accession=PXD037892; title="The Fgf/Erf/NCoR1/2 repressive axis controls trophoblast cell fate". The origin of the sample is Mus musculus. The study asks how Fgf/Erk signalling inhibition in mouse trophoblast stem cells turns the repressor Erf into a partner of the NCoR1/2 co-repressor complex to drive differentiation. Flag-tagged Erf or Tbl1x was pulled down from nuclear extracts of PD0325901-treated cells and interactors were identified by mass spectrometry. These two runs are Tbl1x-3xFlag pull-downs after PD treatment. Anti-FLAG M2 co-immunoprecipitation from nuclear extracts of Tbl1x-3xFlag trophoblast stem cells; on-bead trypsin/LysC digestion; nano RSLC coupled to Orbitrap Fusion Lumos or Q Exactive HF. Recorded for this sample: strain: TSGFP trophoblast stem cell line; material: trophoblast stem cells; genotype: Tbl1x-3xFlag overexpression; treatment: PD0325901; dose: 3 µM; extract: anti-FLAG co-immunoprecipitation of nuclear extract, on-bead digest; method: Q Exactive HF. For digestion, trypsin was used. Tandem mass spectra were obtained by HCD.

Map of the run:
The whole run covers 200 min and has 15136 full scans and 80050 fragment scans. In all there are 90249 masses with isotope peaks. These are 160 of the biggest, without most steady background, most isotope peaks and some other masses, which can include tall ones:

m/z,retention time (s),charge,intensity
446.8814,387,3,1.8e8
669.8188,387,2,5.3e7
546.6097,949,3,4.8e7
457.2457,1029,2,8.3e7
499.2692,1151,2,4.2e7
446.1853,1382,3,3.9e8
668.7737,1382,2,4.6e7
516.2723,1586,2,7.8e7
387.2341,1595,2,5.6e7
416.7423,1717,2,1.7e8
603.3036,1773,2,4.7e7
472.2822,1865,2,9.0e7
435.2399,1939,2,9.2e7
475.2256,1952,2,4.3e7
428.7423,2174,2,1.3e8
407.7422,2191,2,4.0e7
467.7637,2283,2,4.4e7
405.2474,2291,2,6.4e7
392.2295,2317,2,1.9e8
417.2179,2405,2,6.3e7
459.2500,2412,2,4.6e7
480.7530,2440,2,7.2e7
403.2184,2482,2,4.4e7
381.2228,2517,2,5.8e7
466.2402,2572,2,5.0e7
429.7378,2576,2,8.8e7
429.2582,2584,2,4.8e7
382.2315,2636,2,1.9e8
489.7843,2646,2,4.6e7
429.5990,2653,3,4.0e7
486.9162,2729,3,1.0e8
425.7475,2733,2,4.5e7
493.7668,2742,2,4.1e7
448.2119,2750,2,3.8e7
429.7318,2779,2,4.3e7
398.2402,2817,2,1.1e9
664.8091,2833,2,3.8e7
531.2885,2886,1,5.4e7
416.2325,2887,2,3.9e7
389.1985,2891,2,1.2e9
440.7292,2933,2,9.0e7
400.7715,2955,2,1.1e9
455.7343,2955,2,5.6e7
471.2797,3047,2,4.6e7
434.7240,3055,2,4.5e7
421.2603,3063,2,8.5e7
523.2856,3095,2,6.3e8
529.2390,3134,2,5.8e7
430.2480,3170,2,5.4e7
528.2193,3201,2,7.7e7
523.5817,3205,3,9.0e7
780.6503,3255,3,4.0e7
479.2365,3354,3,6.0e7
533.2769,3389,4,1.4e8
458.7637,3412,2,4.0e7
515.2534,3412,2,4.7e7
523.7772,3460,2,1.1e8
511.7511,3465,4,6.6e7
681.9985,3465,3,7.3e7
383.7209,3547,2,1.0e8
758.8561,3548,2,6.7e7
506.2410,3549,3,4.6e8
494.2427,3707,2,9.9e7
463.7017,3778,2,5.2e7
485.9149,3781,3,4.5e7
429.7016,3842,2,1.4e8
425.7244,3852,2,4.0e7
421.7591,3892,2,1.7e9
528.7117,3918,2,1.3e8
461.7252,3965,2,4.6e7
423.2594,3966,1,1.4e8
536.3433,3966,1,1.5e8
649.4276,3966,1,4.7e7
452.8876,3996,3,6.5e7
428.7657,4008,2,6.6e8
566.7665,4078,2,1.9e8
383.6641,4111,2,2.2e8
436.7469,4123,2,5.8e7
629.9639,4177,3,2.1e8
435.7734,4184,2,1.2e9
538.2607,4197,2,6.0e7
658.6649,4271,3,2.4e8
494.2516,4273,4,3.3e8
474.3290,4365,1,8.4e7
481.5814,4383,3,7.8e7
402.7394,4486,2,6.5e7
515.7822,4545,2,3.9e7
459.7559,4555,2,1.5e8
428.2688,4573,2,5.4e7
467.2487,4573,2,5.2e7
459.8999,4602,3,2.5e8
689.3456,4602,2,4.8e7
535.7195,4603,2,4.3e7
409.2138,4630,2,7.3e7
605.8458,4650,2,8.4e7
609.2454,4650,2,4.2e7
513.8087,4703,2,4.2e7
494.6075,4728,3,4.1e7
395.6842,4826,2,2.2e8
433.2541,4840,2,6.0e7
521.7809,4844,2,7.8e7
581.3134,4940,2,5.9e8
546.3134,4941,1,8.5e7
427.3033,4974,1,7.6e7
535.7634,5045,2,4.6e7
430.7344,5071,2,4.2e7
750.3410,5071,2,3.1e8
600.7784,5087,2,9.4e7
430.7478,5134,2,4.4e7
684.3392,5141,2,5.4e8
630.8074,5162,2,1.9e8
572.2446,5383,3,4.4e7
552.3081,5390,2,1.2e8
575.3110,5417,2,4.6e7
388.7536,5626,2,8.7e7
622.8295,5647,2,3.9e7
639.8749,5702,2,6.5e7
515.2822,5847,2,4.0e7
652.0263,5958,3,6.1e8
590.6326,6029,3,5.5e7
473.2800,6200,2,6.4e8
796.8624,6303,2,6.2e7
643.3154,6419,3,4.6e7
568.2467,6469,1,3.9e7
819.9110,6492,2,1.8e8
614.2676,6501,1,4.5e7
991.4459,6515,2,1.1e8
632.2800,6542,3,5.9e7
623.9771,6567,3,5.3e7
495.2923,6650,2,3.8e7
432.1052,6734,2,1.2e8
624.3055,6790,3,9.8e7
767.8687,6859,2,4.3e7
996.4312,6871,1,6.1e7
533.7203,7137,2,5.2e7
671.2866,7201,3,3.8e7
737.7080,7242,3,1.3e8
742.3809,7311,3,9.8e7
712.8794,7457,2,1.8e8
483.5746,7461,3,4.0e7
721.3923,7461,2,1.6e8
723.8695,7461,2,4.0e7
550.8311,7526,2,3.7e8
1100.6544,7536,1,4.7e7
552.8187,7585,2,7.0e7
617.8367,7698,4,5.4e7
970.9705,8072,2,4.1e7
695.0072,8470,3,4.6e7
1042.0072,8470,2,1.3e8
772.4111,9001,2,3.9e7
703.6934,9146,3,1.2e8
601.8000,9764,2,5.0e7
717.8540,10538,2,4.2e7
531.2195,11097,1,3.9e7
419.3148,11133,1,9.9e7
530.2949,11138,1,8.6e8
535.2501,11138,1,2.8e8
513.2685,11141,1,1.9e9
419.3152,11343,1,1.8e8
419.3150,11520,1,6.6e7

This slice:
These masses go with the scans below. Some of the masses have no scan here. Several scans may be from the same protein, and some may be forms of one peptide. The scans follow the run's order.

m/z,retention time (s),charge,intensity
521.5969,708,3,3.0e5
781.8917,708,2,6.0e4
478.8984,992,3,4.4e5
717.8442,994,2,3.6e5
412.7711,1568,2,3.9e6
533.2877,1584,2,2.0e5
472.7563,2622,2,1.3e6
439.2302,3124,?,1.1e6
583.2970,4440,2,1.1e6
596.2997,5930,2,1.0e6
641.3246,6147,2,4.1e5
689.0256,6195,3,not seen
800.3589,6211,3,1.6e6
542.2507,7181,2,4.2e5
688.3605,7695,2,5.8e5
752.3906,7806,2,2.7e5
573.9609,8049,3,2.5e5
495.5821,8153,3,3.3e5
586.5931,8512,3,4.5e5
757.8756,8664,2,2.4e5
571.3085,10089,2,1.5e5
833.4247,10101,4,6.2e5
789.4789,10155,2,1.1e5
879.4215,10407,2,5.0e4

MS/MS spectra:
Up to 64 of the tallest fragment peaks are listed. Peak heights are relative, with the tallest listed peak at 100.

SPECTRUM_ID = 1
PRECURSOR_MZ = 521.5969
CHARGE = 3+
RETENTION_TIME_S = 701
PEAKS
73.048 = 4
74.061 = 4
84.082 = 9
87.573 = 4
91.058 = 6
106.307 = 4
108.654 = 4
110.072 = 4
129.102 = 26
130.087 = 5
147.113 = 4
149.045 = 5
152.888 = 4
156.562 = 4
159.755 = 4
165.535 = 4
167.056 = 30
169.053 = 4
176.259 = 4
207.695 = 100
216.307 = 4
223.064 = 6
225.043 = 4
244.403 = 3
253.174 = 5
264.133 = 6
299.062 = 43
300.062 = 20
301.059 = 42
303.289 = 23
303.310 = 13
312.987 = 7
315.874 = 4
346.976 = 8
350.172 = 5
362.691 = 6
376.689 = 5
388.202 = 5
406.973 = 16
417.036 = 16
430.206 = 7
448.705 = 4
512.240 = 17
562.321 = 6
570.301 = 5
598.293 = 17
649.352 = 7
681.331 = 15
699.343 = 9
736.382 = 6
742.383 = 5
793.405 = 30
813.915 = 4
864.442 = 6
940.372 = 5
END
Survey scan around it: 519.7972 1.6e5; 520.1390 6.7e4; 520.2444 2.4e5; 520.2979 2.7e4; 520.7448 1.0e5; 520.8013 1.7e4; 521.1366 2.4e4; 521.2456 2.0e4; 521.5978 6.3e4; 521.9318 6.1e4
Match: DRGTPATAGSSGETKK, confident
Fragment assignments: 147.113 is y1, 74.061 is y1++, 562.321 is y5, 649.352 is y6, 736.382 is y7, 793.405 is y8, 864.442 is y9, 430.206 is b4, 264.133 is b5++, 598.293 is b6, 699.343 is b7, 350.172 is b7++, 129.102 is y1-H2O, 130.087 is y1-NH3, 388.202 is y8-H2O++, 681.331 is b7-H2O, 376.689 is b8-H2O++, 570.301 is a6, 84.082 is imm K-NH3

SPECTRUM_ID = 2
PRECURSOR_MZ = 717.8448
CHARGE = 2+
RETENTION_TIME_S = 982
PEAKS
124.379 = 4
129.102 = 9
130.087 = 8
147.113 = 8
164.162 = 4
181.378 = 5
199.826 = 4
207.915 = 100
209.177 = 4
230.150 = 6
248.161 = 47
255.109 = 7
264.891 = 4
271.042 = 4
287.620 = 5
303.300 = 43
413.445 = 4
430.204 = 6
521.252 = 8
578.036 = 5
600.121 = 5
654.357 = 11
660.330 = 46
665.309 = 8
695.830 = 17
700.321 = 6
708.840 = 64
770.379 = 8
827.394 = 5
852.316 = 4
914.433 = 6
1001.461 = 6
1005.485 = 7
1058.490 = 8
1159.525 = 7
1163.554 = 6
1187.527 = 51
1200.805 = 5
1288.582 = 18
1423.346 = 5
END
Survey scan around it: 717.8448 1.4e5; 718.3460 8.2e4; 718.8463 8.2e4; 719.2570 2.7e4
Relative to scan 1, this peptide measures about 128.09 Da lighter. The peaks in common include that scan's b4 and y1. Shifted by that mass: that scan's y6 to 521.252 (y5 here), y8 to 665.309 (y7 here).
Match: DRGTPATAGSSGETK, confident
Fragment assignments: 147.113 is y1, 248.161 is y2, 521.252 is y5, 665.309 is y7, 1005.485 is y11, 1163.554 is y13, 660.330 is y14++, 430.204 is b4, 770.379 is b8, 827.394 is b9, 914.433 is b10, 1001.461 is b11, 1058.490 is b12, 1187.527 is b13, 1288.582 is b14, 129.102 is y1-H2O, 130.087 is y1-NH3, 230.150 is y2-H2O, 255.109 is b2-NH3, 708.840 is precursor-H2O++

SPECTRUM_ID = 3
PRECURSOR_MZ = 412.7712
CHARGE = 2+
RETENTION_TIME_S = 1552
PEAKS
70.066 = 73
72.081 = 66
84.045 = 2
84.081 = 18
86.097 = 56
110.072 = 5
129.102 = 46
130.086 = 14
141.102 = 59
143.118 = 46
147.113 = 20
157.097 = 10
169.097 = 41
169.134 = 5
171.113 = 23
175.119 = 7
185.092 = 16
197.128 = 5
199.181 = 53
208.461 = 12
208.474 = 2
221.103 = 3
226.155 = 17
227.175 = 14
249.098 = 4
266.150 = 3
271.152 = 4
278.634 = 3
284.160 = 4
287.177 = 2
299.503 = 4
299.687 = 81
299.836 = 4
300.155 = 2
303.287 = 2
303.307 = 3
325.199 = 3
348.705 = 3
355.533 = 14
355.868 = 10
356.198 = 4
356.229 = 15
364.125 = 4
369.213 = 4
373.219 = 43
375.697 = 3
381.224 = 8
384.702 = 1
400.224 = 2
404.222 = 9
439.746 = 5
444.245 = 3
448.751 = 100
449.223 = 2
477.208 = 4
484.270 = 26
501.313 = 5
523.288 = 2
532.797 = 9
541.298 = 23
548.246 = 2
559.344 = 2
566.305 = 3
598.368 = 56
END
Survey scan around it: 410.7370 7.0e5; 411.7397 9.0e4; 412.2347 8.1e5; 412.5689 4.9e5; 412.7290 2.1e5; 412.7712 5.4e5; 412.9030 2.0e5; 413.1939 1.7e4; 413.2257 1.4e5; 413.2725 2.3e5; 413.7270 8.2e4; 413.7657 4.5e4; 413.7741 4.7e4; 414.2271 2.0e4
Match: ILPKPTR, leaning
Fragment assignments: 175.119 is y1, 373.219 is y3, 501.313 is y4, 598.368 is y5, 299.687 is y5++, 356.229 is y6++, 227.175 is b2, 199.181 is a2, 70.066 is imm P, 84.081 is imm K-NH3, 86.097 is imm L/I

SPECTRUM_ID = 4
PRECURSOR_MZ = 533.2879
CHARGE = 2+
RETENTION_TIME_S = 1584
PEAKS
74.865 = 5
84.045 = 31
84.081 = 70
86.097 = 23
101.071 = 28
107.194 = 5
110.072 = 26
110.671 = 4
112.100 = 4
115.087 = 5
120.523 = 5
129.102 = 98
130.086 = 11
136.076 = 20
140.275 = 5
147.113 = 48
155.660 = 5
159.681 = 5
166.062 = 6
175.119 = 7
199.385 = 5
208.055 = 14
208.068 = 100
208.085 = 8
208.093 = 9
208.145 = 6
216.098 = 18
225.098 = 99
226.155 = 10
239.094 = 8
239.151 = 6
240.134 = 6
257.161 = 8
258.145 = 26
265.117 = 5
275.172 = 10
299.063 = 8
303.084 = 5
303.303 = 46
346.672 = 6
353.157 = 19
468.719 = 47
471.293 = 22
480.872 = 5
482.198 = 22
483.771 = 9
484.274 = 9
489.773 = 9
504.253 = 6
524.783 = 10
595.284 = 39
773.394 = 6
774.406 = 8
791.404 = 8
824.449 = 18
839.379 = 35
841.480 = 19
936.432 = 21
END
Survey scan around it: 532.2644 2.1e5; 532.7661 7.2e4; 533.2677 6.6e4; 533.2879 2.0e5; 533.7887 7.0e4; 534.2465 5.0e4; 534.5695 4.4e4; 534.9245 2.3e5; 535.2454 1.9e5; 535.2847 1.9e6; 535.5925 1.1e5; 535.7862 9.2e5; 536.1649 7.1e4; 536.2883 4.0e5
Match: SHQELPVQK, confident
Fragment assignments: 147.113 is y1, 275.172 is y2, 471.293 is y4, 841.480 is y7, 489.773 is y8++, 225.098 is b2, 353.157 is b3, 482.198 is b4, 595.284 is b5, 346.672 is b6++, 791.404 is b7, 129.102 is y1-H2O, 130.086 is y1-NH3, 257.161 is y2-H2O, 258.145 is y2-NH3, 824.449 is y7-NH3, 773.394 is b7-H2O, 84.045 is imm E-H2O, 84.081 is imm K-NH3, 86.097 is imm L/I, 101.071 is imm Q, 110.072 is imm H

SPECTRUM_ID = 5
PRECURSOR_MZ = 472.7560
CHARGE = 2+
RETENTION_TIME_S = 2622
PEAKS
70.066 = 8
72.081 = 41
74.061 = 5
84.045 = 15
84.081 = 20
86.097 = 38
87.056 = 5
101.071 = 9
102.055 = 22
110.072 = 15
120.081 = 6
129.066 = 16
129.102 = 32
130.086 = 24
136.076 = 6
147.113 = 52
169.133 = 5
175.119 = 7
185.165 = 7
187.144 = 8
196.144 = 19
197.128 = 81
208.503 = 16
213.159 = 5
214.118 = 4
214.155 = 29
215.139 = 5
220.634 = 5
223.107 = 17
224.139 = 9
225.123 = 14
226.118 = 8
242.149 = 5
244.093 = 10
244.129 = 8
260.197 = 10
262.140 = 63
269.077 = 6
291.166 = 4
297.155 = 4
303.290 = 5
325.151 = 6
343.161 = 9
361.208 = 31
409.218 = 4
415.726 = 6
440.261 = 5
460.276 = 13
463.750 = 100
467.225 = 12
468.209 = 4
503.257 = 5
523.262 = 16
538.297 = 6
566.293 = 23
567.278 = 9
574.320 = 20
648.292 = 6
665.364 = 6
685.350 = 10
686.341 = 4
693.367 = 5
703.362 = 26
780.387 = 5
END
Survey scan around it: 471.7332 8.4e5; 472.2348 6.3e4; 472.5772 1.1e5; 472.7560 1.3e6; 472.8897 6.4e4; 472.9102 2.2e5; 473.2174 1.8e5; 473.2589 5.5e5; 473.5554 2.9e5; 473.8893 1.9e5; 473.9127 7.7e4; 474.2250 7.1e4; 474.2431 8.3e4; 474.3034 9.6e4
Match: QIENVVDK, confident
Fragment assignments: 147.113 is y1, 262.140 is y2, 361.208 is y3, 460.276 is y4, 574.320 is y5, 703.362 is y6, 242.149 is b2, 129.102 is y1-H2O, 130.086 is y1-NH3, 244.129 is y2-H2O, 685.350 is y6-H2O, 686.341 is y6-NH3, 224.139 is b2-H2O, 225.123 is b2-NH3, 467.225 is b4-H2O, 468.209 is b4-NH3, 566.293 is b5-H2O, 567.278 is b5-NH3, 665.364 is b6-H2O, 780.387 is b7-H2O, 101.071 is a1, 214.155 is a2, 463.750 is precursor-H2O++, 214.118 is NV internal, 244.093 is EN internal, 325.151 is ENV-H2O internal, 343.161 is ENV internal, 72.081 is imm V, 84.045 is imm E-H2O, 84.081 is imm K-NH3, 86.097 is imm L/I, 87.056 is imm N, 102.055 is imm E

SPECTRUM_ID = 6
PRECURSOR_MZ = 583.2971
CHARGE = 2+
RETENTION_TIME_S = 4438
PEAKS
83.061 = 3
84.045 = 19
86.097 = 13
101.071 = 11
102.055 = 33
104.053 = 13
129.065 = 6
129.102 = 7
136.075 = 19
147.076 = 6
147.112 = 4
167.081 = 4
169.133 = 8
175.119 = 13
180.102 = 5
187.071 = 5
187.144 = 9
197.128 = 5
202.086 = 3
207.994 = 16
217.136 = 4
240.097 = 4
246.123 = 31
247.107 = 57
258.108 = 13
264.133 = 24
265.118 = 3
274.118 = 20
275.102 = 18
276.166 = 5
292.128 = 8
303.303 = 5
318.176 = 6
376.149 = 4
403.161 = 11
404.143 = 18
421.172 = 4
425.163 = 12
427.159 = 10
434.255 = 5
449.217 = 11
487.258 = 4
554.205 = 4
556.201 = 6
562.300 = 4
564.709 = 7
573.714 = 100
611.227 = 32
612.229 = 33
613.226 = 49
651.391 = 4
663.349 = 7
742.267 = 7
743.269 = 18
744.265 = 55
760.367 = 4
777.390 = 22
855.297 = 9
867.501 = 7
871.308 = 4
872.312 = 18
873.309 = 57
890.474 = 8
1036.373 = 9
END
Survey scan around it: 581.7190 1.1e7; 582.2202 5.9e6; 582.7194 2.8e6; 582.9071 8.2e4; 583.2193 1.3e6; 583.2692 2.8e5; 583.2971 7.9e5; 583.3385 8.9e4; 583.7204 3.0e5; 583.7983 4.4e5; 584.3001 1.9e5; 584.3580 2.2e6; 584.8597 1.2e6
Match: SSTINTIMGNK, fairly confident
Fragment assignments: 147.112 is y1, 318.176 is y3, 449.217 is y4, 562.300 is y5, 663.349 is y6, 777.390 is y7, 890.474 is y8, 129.102 is y1-H2O, 760.367 is y7-NH3, 487.258 is y9-H2O++, 258.108 is b3-H2O, 147.076 is a2, 86.097 is imm L/I, 104.053 is imm M
Probably co-isolated: QYEMGEC(mmts)TR, 2+, precursor 581.72. Ions: 175.119 is y1, 276.166 is y2, 292.128 is b2, 421.172 is b3, 425.163 is y3, 554.205 is y4, 611.227 is y5, 742.267 is y6, 871.308 is y7

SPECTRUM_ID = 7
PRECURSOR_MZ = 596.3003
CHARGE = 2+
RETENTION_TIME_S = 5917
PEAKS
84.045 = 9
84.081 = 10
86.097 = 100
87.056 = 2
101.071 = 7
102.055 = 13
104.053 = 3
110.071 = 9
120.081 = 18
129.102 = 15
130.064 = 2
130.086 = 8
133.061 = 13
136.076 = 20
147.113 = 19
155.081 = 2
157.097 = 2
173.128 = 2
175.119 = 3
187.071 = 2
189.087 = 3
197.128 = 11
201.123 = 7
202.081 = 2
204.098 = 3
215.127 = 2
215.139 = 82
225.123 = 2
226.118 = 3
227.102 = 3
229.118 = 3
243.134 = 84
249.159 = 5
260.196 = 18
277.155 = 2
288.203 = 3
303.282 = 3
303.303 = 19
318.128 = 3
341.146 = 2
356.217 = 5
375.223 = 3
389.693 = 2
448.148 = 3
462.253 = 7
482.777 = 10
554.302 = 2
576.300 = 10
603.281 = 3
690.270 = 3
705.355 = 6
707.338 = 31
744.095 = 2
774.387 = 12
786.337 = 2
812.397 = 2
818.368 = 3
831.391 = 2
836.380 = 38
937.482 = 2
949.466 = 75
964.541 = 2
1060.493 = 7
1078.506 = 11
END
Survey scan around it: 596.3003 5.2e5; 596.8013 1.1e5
Match: LELEMNSDLK, confident
Fragment assignments: 147.113 is y1, 260.196 is y2, 375.223 is y3, 462.253 is y4, 576.300 is y5, 707.338 is y6, 836.380 is y7, 949.466 is y8, 1078.506 is y9, 243.134 is b2, 356.217 is b3, 129.102 is y1-H2O, 130.086 is y1-NH3, 818.368 is y7-H2O, 1060.493 is y9-H2O, 225.123 is b2-H2O, 215.139 is a2, 201.123 is DL-CO internal, 202.081 is NS internal, 229.118 is DL internal, 448.148 is MNSD internal, 84.045 is imm E-H2O, 84.081 is imm K-NH3, 86.097 is imm L/I, 87.056 is imm N, 102.055 is imm E, 104.053 is imm M

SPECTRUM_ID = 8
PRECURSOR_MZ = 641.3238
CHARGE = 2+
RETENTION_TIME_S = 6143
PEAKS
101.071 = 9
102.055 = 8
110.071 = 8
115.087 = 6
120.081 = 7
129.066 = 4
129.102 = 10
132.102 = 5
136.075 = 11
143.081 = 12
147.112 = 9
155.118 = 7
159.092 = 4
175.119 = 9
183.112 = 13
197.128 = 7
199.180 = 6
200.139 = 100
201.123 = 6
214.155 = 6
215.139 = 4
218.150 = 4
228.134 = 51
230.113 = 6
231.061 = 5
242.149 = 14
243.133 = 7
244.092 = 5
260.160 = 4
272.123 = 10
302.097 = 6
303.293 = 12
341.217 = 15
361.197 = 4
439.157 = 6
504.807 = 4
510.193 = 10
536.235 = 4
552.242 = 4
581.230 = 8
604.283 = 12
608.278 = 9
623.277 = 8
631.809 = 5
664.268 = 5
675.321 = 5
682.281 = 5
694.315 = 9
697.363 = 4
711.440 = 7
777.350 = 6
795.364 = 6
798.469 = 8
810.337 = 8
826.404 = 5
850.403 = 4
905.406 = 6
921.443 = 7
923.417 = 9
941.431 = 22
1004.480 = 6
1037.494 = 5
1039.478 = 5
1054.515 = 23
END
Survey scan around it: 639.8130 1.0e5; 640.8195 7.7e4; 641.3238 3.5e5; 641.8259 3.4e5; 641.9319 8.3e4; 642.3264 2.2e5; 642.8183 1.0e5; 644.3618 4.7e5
Match: NLIDEGHAATQL, confident
Fragment assignments: 132.102 is y1, 260.160 is y2, 697.363 is y7, 826.404 is y8, 941.431 is y9, 1054.515 is y10, 228.134 is b2, 341.217 is b3, 850.403 is b8, 921.443 is b9, 242.149 is y2-H2O, 243.133 is y2-NH3, 923.417 is y9-H2O, 1037.494 is y10-NH3, 1004.480 is b10-H2O, 200.139 is a2, 115.087 is AA-CO internal, 143.081 is AA internal, 230.113 is TQ internal, 302.097 is DEG internal, 439.157 is DEGH internal, 101.071 is imm Q, 102.055 is imm E, 110.071 is imm H

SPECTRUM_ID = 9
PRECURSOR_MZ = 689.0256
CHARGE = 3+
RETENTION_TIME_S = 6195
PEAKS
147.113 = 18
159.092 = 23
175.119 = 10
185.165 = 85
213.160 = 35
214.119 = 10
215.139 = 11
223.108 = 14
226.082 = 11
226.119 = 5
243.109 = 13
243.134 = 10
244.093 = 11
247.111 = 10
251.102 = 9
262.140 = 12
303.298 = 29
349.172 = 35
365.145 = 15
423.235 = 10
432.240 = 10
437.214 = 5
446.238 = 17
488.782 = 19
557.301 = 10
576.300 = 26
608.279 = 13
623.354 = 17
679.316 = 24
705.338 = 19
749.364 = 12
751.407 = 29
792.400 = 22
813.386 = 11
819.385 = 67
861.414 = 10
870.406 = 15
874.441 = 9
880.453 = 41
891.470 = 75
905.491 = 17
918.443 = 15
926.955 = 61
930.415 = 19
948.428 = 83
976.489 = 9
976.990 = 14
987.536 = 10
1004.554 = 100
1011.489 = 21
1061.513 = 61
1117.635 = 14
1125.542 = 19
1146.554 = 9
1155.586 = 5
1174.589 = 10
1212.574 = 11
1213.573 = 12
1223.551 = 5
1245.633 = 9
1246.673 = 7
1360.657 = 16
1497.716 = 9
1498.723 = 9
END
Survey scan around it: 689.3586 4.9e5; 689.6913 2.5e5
Match: LVNQLHDAIIENENLSDK, confident
Fragment assignments: 147.113 is y1, 262.140 is y2, 349.172 is y3, 576.300 is y5, 705.338 is y6, 819.385 is y7, 948.428 is y8, 1061.513 is y9, 1174.589 is y10, 1245.633 is y11, 1360.657 is y12, 1497.716 is y13, 749.364 is y13++, 926.955 is y16++, 976.489 is y17++, 213.160 is b2, 891.470 is b8, 446.238 is b8++, 1004.554 is b9, 1117.635 is b10, 1246.673 is b11, 930.415 is y8-H2O, 861.414 is y15-NH3++, 918.443 is y16-NH3++, 874.441 is b8-NH3, 987.536 is b9-NH3, 185.165 is a2, 214.119 is VN internal, 215.139 is IE-CO internal, 226.082 is EN-H2O internal, 243.109 is NQ internal, 243.134 is IE internal, 244.093 is EN internal, 437.214 is LHDA internal, 976.990 is y17++ isotope, 1498.723 is y13 isotope

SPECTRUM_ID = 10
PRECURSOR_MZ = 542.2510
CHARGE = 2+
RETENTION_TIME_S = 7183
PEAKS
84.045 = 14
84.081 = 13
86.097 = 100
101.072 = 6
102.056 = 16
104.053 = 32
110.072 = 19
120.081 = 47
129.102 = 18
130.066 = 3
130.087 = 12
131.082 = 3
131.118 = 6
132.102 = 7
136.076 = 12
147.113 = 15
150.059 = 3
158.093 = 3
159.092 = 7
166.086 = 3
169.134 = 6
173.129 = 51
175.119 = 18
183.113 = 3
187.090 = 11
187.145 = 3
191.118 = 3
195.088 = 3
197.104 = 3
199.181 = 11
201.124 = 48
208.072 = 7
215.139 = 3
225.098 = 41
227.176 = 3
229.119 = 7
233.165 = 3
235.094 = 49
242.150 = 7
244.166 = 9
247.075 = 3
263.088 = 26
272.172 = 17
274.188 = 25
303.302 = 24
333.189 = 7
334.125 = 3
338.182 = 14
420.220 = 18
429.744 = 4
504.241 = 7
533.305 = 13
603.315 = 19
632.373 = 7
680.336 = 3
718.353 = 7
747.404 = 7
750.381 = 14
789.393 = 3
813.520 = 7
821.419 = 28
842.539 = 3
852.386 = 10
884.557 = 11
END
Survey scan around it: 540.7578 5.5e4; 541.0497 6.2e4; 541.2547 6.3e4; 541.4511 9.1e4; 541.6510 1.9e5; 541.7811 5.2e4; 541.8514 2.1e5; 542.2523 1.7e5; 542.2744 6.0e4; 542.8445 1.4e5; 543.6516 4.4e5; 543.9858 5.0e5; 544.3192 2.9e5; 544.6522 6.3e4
Match: C(mmts)LAFVDDVR, confident
Fragment assignments: 175.119 is y1, 274.188 is y2, 504.241 is y4, 603.315 is y5, 750.381 is y6, 821.419 is y7, 263.088 is b2, 334.125 is b3, 158.093 is y1-NH3, 235.094 is a2, 86.097 is imm L/I, 120.081 is imm F

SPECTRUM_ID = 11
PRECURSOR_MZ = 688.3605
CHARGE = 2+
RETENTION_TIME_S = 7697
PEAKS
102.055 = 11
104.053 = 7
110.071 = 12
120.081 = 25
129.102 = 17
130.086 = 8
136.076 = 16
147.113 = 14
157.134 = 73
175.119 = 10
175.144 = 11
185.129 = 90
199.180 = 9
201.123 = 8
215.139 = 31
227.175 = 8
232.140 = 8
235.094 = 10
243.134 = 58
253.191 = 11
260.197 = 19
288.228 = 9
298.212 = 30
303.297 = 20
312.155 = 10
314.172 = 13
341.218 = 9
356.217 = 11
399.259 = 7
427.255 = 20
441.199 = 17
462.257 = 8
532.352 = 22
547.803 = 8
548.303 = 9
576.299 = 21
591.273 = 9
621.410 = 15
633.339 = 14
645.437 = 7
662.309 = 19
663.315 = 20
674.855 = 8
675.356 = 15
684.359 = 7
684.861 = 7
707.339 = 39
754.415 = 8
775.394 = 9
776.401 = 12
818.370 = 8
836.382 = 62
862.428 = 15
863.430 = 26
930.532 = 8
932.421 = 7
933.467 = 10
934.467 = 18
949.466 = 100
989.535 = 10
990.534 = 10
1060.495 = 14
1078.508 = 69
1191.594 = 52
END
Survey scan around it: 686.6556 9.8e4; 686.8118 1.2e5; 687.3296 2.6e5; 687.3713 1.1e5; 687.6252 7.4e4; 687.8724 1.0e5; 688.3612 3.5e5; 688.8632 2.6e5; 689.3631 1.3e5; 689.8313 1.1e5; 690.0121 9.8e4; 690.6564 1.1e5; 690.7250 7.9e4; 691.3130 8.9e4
Against scan 7, this peptide measures about 184.12 Da heavier. Shared peaks include scan 7's y1, y2, y4, y5, y6, y7, y8 and y9. Shifted by that mass: scan 7's b2 to 427.255 (b4 here).
Match: ALLELEMNSDLK, confident
Fragment assignments: 147.113 is y1, 260.197 is y2, 462.257 is y4, 576.299 is y5, 707.339 is y6, 836.382 is y7, 949.466 is y8, 1078.508 is y9, 1191.594 is y10, 185.129 is b2, 298.212 is b3, 427.255 is b4, 129.102 is y1-H2O, 130.086 is y1-NH3, 818.370 is y7-H2O, 1060.495 is y9-H2O, 157.134 is a2, 399.259 is a4, 199.180 is LL-CO internal, 215.139 is LE-CO internal, 227.175 is LL internal, 243.134 is LE internal, 356.217 is LLE internal, 102.055 is imm E, 104.053 is imm M

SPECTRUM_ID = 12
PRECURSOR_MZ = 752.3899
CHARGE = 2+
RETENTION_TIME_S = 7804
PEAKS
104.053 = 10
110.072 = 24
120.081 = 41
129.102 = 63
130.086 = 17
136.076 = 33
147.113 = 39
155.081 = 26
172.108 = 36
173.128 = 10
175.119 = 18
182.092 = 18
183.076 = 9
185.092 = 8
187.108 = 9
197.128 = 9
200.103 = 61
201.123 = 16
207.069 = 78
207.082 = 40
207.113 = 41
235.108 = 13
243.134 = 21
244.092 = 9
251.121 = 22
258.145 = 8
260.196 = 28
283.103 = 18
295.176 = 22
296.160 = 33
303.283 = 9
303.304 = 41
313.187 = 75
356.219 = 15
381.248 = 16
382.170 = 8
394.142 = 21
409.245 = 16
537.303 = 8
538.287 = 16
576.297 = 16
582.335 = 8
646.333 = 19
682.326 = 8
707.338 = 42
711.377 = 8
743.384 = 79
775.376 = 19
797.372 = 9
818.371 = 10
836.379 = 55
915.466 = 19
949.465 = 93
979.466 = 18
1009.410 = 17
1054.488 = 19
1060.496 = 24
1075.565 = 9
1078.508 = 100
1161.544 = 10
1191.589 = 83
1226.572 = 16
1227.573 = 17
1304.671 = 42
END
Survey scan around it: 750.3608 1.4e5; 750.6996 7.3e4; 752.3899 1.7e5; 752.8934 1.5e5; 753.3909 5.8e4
Against scan 11, this peptide measures about 128.06 Da heavier. Recurring here: that scan's y1, y2, y5, y6, y7, y8, y9 and y10. Shifted by that mass: scan 11's b2 to 313.187 (b3 here).
Match: QALLELEMNSDLK, confident
Fragment assignments: 147.113 is y1, 260.196 is y2, 576.297 is y5, 707.338 is y6, 836.379 is y7, 949.465 is y8, 1078.508 is y9, 1191.589 is y10, 1304.671 is y11, 200.103 is b2, 313.187 is b3, 129.102 is y1-H2O, 130.086 is y1-NH3, 818.371 is y7-H2O, 1060.496 is y9-H2O, 182.092 is b2-H2O, 183.076 is b2-NH3, 295.176 is b3-H2O, 296.160 is b3-NH3, 409.245 is b4-NH3, 537.303 is b5-H2O, 538.287 is b5-NH3, 1226.572 is b11-H2O, 172.108 is a2, 743.384 is precursor-H2O++, 243.134 is LE internal, 356.219 is LLE internal, 104.053 is imm M, 1227.573 is b11-H2O isotope

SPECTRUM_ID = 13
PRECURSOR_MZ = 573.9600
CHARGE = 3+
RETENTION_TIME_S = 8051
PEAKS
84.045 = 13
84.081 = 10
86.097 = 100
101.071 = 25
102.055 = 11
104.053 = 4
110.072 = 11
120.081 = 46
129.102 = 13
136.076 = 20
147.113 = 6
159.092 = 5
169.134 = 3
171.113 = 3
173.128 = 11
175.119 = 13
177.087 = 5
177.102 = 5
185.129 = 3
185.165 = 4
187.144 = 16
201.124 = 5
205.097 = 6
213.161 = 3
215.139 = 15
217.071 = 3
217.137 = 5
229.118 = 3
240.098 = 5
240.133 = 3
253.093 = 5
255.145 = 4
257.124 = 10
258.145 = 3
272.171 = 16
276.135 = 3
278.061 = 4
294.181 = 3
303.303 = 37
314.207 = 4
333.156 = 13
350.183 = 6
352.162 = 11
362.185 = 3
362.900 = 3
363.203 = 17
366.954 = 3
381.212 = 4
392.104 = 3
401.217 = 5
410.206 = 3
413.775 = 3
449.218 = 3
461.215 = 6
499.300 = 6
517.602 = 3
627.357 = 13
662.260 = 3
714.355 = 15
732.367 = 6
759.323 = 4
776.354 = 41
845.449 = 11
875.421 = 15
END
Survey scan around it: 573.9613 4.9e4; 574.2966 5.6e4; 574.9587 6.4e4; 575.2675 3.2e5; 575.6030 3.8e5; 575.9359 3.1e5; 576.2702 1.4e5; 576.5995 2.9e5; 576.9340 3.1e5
Match: DHVPPVSLVC(mmts)QNIPR, confident
Fragment assignments: 175.119 is y1, 272.171 is y2, 499.300 is y4, 627.357 is y5, 776.354 is y6, 875.421 is y7, 253.093 is b2, 352.162 is b3, 449.218 is b4, 732.367 is b7, 845.449 is b8, 255.145 is y2-NH3, 759.323 is y6-NH3, 714.355 is b7-H2O, 173.128 is SL-CO internal, 185.165 is LV-CO internal, 201.124 is SL internal, 213.161 is LV internal, 278.061 is C(mmts)Q internal, 294.181 is VPP internal, 381.212 is PPVS internal, 392.104 is C(mmts)QN internal, 84.045 is imm Q-NH3, 86.097 is imm L/I, 101.071 is imm Q, 110.072 is imm H

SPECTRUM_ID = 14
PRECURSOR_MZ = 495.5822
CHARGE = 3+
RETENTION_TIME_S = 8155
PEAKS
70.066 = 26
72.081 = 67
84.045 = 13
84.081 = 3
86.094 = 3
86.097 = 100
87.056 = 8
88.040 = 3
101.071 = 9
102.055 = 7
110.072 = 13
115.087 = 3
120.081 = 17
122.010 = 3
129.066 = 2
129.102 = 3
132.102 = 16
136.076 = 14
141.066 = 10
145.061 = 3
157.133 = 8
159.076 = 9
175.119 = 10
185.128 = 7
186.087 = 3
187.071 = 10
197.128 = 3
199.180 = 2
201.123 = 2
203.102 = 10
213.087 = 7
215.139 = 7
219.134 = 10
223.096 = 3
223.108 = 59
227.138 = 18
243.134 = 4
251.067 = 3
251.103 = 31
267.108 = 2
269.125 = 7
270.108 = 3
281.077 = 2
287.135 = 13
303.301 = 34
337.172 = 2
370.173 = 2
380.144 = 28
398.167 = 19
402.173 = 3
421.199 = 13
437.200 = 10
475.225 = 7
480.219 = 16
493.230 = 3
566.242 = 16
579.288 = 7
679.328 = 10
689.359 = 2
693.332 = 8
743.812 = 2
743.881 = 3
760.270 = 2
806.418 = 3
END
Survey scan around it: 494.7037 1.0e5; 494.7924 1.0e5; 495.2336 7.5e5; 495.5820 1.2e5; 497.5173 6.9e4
Match: HENVVNLIEIC(mmts)R, confident
Fragment assignments: 175.119 is y1, 437.200 is y3, 566.242 is y4, 679.328 is y5, 267.108 is b2, 480.219 is b4, 579.288 is b5, 693.332 is b6, 806.418 is b7, 72.081 is imm V, 84.045 is imm E-H2O, 86.097 is imm L/I, 87.056 is imm N, 102.055 is imm E, 110.072 is imm H

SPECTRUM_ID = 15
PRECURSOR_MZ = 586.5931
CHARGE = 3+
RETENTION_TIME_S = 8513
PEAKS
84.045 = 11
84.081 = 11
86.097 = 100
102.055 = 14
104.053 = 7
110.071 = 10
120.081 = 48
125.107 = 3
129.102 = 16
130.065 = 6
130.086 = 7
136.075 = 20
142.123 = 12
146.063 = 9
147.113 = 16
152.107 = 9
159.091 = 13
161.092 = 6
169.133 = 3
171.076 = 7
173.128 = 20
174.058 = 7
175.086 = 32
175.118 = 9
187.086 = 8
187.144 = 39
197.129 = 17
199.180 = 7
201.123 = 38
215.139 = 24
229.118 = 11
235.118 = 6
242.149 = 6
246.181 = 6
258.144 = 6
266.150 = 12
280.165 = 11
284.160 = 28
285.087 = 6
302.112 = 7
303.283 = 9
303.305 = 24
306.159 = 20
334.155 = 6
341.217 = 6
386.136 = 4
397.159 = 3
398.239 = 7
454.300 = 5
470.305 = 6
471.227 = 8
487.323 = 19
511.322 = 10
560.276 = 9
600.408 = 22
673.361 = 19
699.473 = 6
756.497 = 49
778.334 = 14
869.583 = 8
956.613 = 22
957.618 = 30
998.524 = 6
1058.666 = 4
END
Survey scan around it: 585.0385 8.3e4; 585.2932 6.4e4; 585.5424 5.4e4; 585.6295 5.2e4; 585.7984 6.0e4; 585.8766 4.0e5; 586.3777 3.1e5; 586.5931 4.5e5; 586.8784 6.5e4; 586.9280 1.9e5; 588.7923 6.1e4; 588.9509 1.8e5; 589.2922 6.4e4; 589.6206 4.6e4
Match: FWDLSTETPHFTC(mmts)K, fairly confident
Fragment assignments: 147.113 is y1, 397.159 is y3, 778.334 is y6, 334.155 is b2, 129.102 is y1-H2O, 130.086 is y1-NH3, 306.159 is a2, 84.045 is imm E-H2O, 84.081 is imm K-NH3, 86.097 is imm L/I, 102.055 is imm E, 110.071 is imm H, 120.081 is imm F, 159.091 is imm W
Probably co-isolated: LTSLGVIGALVK, 2+, precursor 585.88. Ions: 215.139 is b2, 246.181 is y2, 487.323 is y5, 600.408 is y6, 699.473 is y7, 756.497 is y8, 869.583 is y9, 956.613 is y10

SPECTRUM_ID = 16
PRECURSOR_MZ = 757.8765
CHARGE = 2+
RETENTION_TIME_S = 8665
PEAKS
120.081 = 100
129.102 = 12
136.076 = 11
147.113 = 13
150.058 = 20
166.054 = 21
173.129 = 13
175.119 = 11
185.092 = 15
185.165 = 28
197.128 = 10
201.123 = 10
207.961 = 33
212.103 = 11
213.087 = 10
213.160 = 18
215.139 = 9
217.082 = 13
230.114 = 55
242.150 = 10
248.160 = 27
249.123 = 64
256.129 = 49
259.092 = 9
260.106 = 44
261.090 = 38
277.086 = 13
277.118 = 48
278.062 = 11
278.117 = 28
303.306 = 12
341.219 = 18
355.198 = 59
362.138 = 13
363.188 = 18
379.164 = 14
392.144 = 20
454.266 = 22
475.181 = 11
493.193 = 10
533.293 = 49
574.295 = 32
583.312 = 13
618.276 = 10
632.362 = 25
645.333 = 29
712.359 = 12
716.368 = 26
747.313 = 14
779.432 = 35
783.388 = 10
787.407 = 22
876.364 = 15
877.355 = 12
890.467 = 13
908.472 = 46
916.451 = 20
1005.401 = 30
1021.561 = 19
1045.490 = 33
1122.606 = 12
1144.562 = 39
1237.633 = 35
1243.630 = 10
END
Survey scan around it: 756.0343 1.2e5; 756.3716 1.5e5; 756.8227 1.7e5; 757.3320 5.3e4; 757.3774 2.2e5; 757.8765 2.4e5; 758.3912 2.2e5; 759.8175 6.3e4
Match: EAAVVEEAAAGDVQR, fairly confident
Fragment assignments: 175.119 is y1, 574.295 is y5, 645.333 is y6, 716.368 is y7, 787.407 is y8, 916.451 is y9, 1045.490 is y10, 1144.562 is y11, 1243.630 is y12
Probably co-isolated: FEDTLEFVGIDTK, 2+, precursor 757.37. Ions: 147.113 is y1, 248.160 is y2, 277.118 is b2, 363.188 is y3, 392.144 is b3, 493.193 is b4, 533.293 is y5, 632.362 is y6, 779.432 is y7, 908.472 is y8, 1021.561 is y9, 1122.606 is y10, 1237.633 is y11

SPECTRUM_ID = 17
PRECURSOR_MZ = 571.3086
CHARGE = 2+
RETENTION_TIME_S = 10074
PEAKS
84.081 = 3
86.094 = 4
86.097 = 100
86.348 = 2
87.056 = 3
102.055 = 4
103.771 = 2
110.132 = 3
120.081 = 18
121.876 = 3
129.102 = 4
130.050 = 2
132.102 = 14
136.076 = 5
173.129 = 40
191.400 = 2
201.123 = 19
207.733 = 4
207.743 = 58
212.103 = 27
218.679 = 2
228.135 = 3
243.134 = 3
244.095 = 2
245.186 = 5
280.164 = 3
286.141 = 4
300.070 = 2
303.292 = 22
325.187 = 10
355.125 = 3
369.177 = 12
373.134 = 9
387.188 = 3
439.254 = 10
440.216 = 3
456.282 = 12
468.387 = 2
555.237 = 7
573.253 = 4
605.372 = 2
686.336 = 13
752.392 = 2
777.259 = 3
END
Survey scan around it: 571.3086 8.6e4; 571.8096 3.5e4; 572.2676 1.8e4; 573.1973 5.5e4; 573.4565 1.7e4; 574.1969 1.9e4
Match: SLEGADLPNLL, confident
Fragment assignments: 132.102 is y1, 245.186 is y2, 456.282 is y4, 201.123 is b2, 387.188 is b4, 573.253 is b6, 686.336 is b7, 439.254 is y4-NH3, 369.177 is b4-H2O, 440.216 is b5-H2O, 555.237 is b6-H2O, 173.129 is a2, 212.103 is PN internal, 228.135 is NL internal, 243.134 is LE internal, 244.095 is GAD internal, 325.187 is LPN internal, 373.134 is EGAD internal, 86.097 is imm L/I, 87.056 is imm N, 102.055 is imm E

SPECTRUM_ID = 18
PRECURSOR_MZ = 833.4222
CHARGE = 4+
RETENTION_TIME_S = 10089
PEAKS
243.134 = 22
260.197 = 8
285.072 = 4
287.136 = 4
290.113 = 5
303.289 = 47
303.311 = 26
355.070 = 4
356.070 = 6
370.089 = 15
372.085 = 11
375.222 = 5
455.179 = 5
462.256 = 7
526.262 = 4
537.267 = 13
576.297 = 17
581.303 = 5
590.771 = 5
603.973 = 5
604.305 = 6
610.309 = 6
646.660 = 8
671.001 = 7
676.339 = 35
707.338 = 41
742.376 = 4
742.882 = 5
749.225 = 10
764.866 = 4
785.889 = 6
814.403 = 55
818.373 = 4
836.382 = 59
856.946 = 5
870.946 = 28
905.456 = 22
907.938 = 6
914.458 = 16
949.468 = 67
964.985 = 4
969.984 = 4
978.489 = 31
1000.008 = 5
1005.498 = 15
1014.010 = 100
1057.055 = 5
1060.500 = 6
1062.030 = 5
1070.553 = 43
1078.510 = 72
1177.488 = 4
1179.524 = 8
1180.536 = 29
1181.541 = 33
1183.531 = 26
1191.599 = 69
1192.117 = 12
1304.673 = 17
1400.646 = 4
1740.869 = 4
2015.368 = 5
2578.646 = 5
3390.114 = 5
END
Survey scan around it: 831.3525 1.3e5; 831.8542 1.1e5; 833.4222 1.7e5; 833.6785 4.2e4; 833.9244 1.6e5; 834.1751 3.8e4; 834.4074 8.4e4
Against scan 12, the neutral mass is about 1826.89 Da heavier. Recurring here: that scan's y2, y5, y6, y7, y8, y9, y10 and y11.
Match: IVKPNGEKPDEFESGISQALLELEMNSDLK, confident
Fragment assignments: 260.197 is y2, 375.222 is y3, 462.256 is y4, 576.297 is y5, 707.338 is y6, 836.382 is y7, 949.468 is y8, 1078.510 is y9, 1191.599 is y10, 1304.673 is y11, 742.376 is b13++, 785.889 is b14++, 814.403 is b15++, 1740.869 is b16, 870.946 is b16++, 914.458 is b17++, 978.489 is b18++, 1014.010 is b19++, 676.339 is b19+++, 1070.553 is b20++, 818.373 is y7-H2O, 1060.500 is y9-H2O, 905.456 is b17-H2O++, 969.984 is b18-NH3++, 1005.498 is b19-NH3++, 1062.030 is b20-NH3++, 243.134 is LE internal, 287.136 is SQA internal, 526.262 is PNGEK internal, 742.882 is b13++ isotope

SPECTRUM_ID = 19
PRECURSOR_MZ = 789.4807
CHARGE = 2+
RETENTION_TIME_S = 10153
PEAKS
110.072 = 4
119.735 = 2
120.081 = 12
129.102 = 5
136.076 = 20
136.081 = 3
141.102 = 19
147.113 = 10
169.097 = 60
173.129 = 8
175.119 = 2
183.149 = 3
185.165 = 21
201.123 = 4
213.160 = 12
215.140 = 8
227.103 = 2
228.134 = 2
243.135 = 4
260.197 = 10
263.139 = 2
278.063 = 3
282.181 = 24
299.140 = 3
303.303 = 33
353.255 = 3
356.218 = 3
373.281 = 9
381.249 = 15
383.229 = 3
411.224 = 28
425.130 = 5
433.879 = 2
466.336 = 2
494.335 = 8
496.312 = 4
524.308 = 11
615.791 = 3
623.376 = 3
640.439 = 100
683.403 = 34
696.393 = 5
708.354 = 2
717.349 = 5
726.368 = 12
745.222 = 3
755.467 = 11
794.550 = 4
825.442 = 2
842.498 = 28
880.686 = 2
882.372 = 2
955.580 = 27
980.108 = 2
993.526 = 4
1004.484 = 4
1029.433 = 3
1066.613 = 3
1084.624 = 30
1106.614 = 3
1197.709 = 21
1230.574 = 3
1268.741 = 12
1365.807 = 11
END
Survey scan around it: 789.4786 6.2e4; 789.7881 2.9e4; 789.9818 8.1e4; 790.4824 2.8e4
Match: VLPALELSDPGLLLK, confident
Fragment assignments: 147.113 is y1, 260.197 is y2, 373.281 is y3, 640.439 is y6, 755.467 is y7, 842.498 is y8, 955.580 is y9, 1084.624 is y10, 1197.709 is y11, 1268.741 is y12, 1365.807 is y13, 683.403 is y13++, 213.160 is b2, 381.249 is b4, 494.335 is b5, 623.376 is b6, 129.102 is y1-H2O, 1066.613 is y10-H2O, 185.165 is a2, 353.255 is a4, 466.336 is a5, 141.102 is PA-CO internal, 169.097 is PA internal, 173.129 is LS-CO internal, 201.123 is LS internal, 215.140 is LE-CO internal, 243.135 is LE internal, 282.181 is LPA internal, 356.218 is LEL internal, 411.224 is PALE internal, 524.308 is PALEL internal

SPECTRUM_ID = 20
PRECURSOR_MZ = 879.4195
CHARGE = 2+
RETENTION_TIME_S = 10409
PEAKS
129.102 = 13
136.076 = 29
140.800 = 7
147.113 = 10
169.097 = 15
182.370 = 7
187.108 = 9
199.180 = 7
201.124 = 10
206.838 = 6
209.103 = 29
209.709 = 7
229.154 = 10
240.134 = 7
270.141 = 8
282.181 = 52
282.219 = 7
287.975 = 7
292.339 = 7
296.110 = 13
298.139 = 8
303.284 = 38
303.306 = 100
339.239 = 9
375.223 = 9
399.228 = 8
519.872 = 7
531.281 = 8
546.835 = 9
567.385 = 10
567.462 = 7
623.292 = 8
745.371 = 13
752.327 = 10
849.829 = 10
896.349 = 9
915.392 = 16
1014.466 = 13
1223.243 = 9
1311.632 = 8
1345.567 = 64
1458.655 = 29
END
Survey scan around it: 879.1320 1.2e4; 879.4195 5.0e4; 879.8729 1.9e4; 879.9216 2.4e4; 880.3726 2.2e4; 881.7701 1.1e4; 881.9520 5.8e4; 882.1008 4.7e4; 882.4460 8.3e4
Match: VSLLDDTVYEC(mmts)VVEK, confident
Fragment assignments: 147.113 is y1, 375.223 is y3, 623.292 is y5, 752.327 is y6, 915.392 is y7, 1014.466 is y8, 1345.567 is y11, 1458.655 is y12, 187.108 is b2, 129.102 is y1-H2O, 169.097 is b2-H2O, 282.181 is b3-H2O, 136.076 is imm Y

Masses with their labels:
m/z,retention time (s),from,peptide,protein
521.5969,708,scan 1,DRGTPATAGSSGETKK,Rfc4
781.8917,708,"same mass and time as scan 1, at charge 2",DRGTPATAGSSGETKK,Rfc4
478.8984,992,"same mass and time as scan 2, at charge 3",DRGTPATAGSSGETK,Rfc4
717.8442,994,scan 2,DRGTPATAGSSGETK,Rfc4
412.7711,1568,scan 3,ILPKPTR (uncertain),"Rps7, if the peptide is right"
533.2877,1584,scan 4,SHQELPVQK,Slx4ip
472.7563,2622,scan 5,QIENVVDK,Lsg1
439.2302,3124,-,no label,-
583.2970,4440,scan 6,SSTINTIMGNK,Lsg1
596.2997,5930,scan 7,LELEMNSDLK,Rps7
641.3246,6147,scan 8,NLIDEGHAATQL,Rfc4
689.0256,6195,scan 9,LVNQLHDAIIENENLSDK,Rfc4
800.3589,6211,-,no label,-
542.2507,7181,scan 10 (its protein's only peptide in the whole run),C(mmts)LAFVDDVR,Kansl2 (rests on one peptide)
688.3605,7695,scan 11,ALLELEMNSDLK,Rps7
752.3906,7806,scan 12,QALLELEMNSDLK,Rps7
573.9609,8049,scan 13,DHVPPVSLVC(mmts)QNIPR,Lsg1
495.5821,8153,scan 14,HENVVNLIEIC(mmts)R,Cdk9
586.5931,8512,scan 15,FWDLSTETPHFTC(mmts)K,Nle1
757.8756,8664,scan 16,EAAVVEEAAAGDVQR,a variant or close relative of Nle1
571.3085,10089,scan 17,SLEGADLPNLL,Rfc4
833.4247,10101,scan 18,IVKPNGEKPDEFESGISQALLELEMNSDLK,Rps7
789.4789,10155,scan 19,VLPALELSDPGLLLK,Slx4ip
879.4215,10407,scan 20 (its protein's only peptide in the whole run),VSLLDDTVYEC(mmts)VVEK,Epb41 (rests on one peptide)

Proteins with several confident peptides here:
- Scans 1, 2, 8, 9 and 17: 5 peptides of Replication factor C subunit 4 (Rfc4, Q99J62). These scans cover residues 19-34, 65-75 and 295-323 of its 364 residues.
- Scans 4 and 19: 2 peptides of Protein SLX4IP (Slx4ip, Q9D7Y9). These scans cover residues 228-236 and 330-344 of its 413 residues.
- Scans 5, 6 and 13: 3 peptides of Large subunit GTPase 1 homolog (Lsg1, Q3UM18). These scans cover residues 386-396, 452-466 and 573-580 of its 644 residues.
- Scans 7, 11, 12 and 18: 4 peptides of Small ribosomal subunit protein eS7 (Rps7, P62082). These scans cover residues 8-37 of its 194 residues. Scan 3 may belong here too.
- Scans 15 and 16: 2 peptides of Notchless protein homolog 1 (Nle1, Q8VEJ4) or of its close relatives.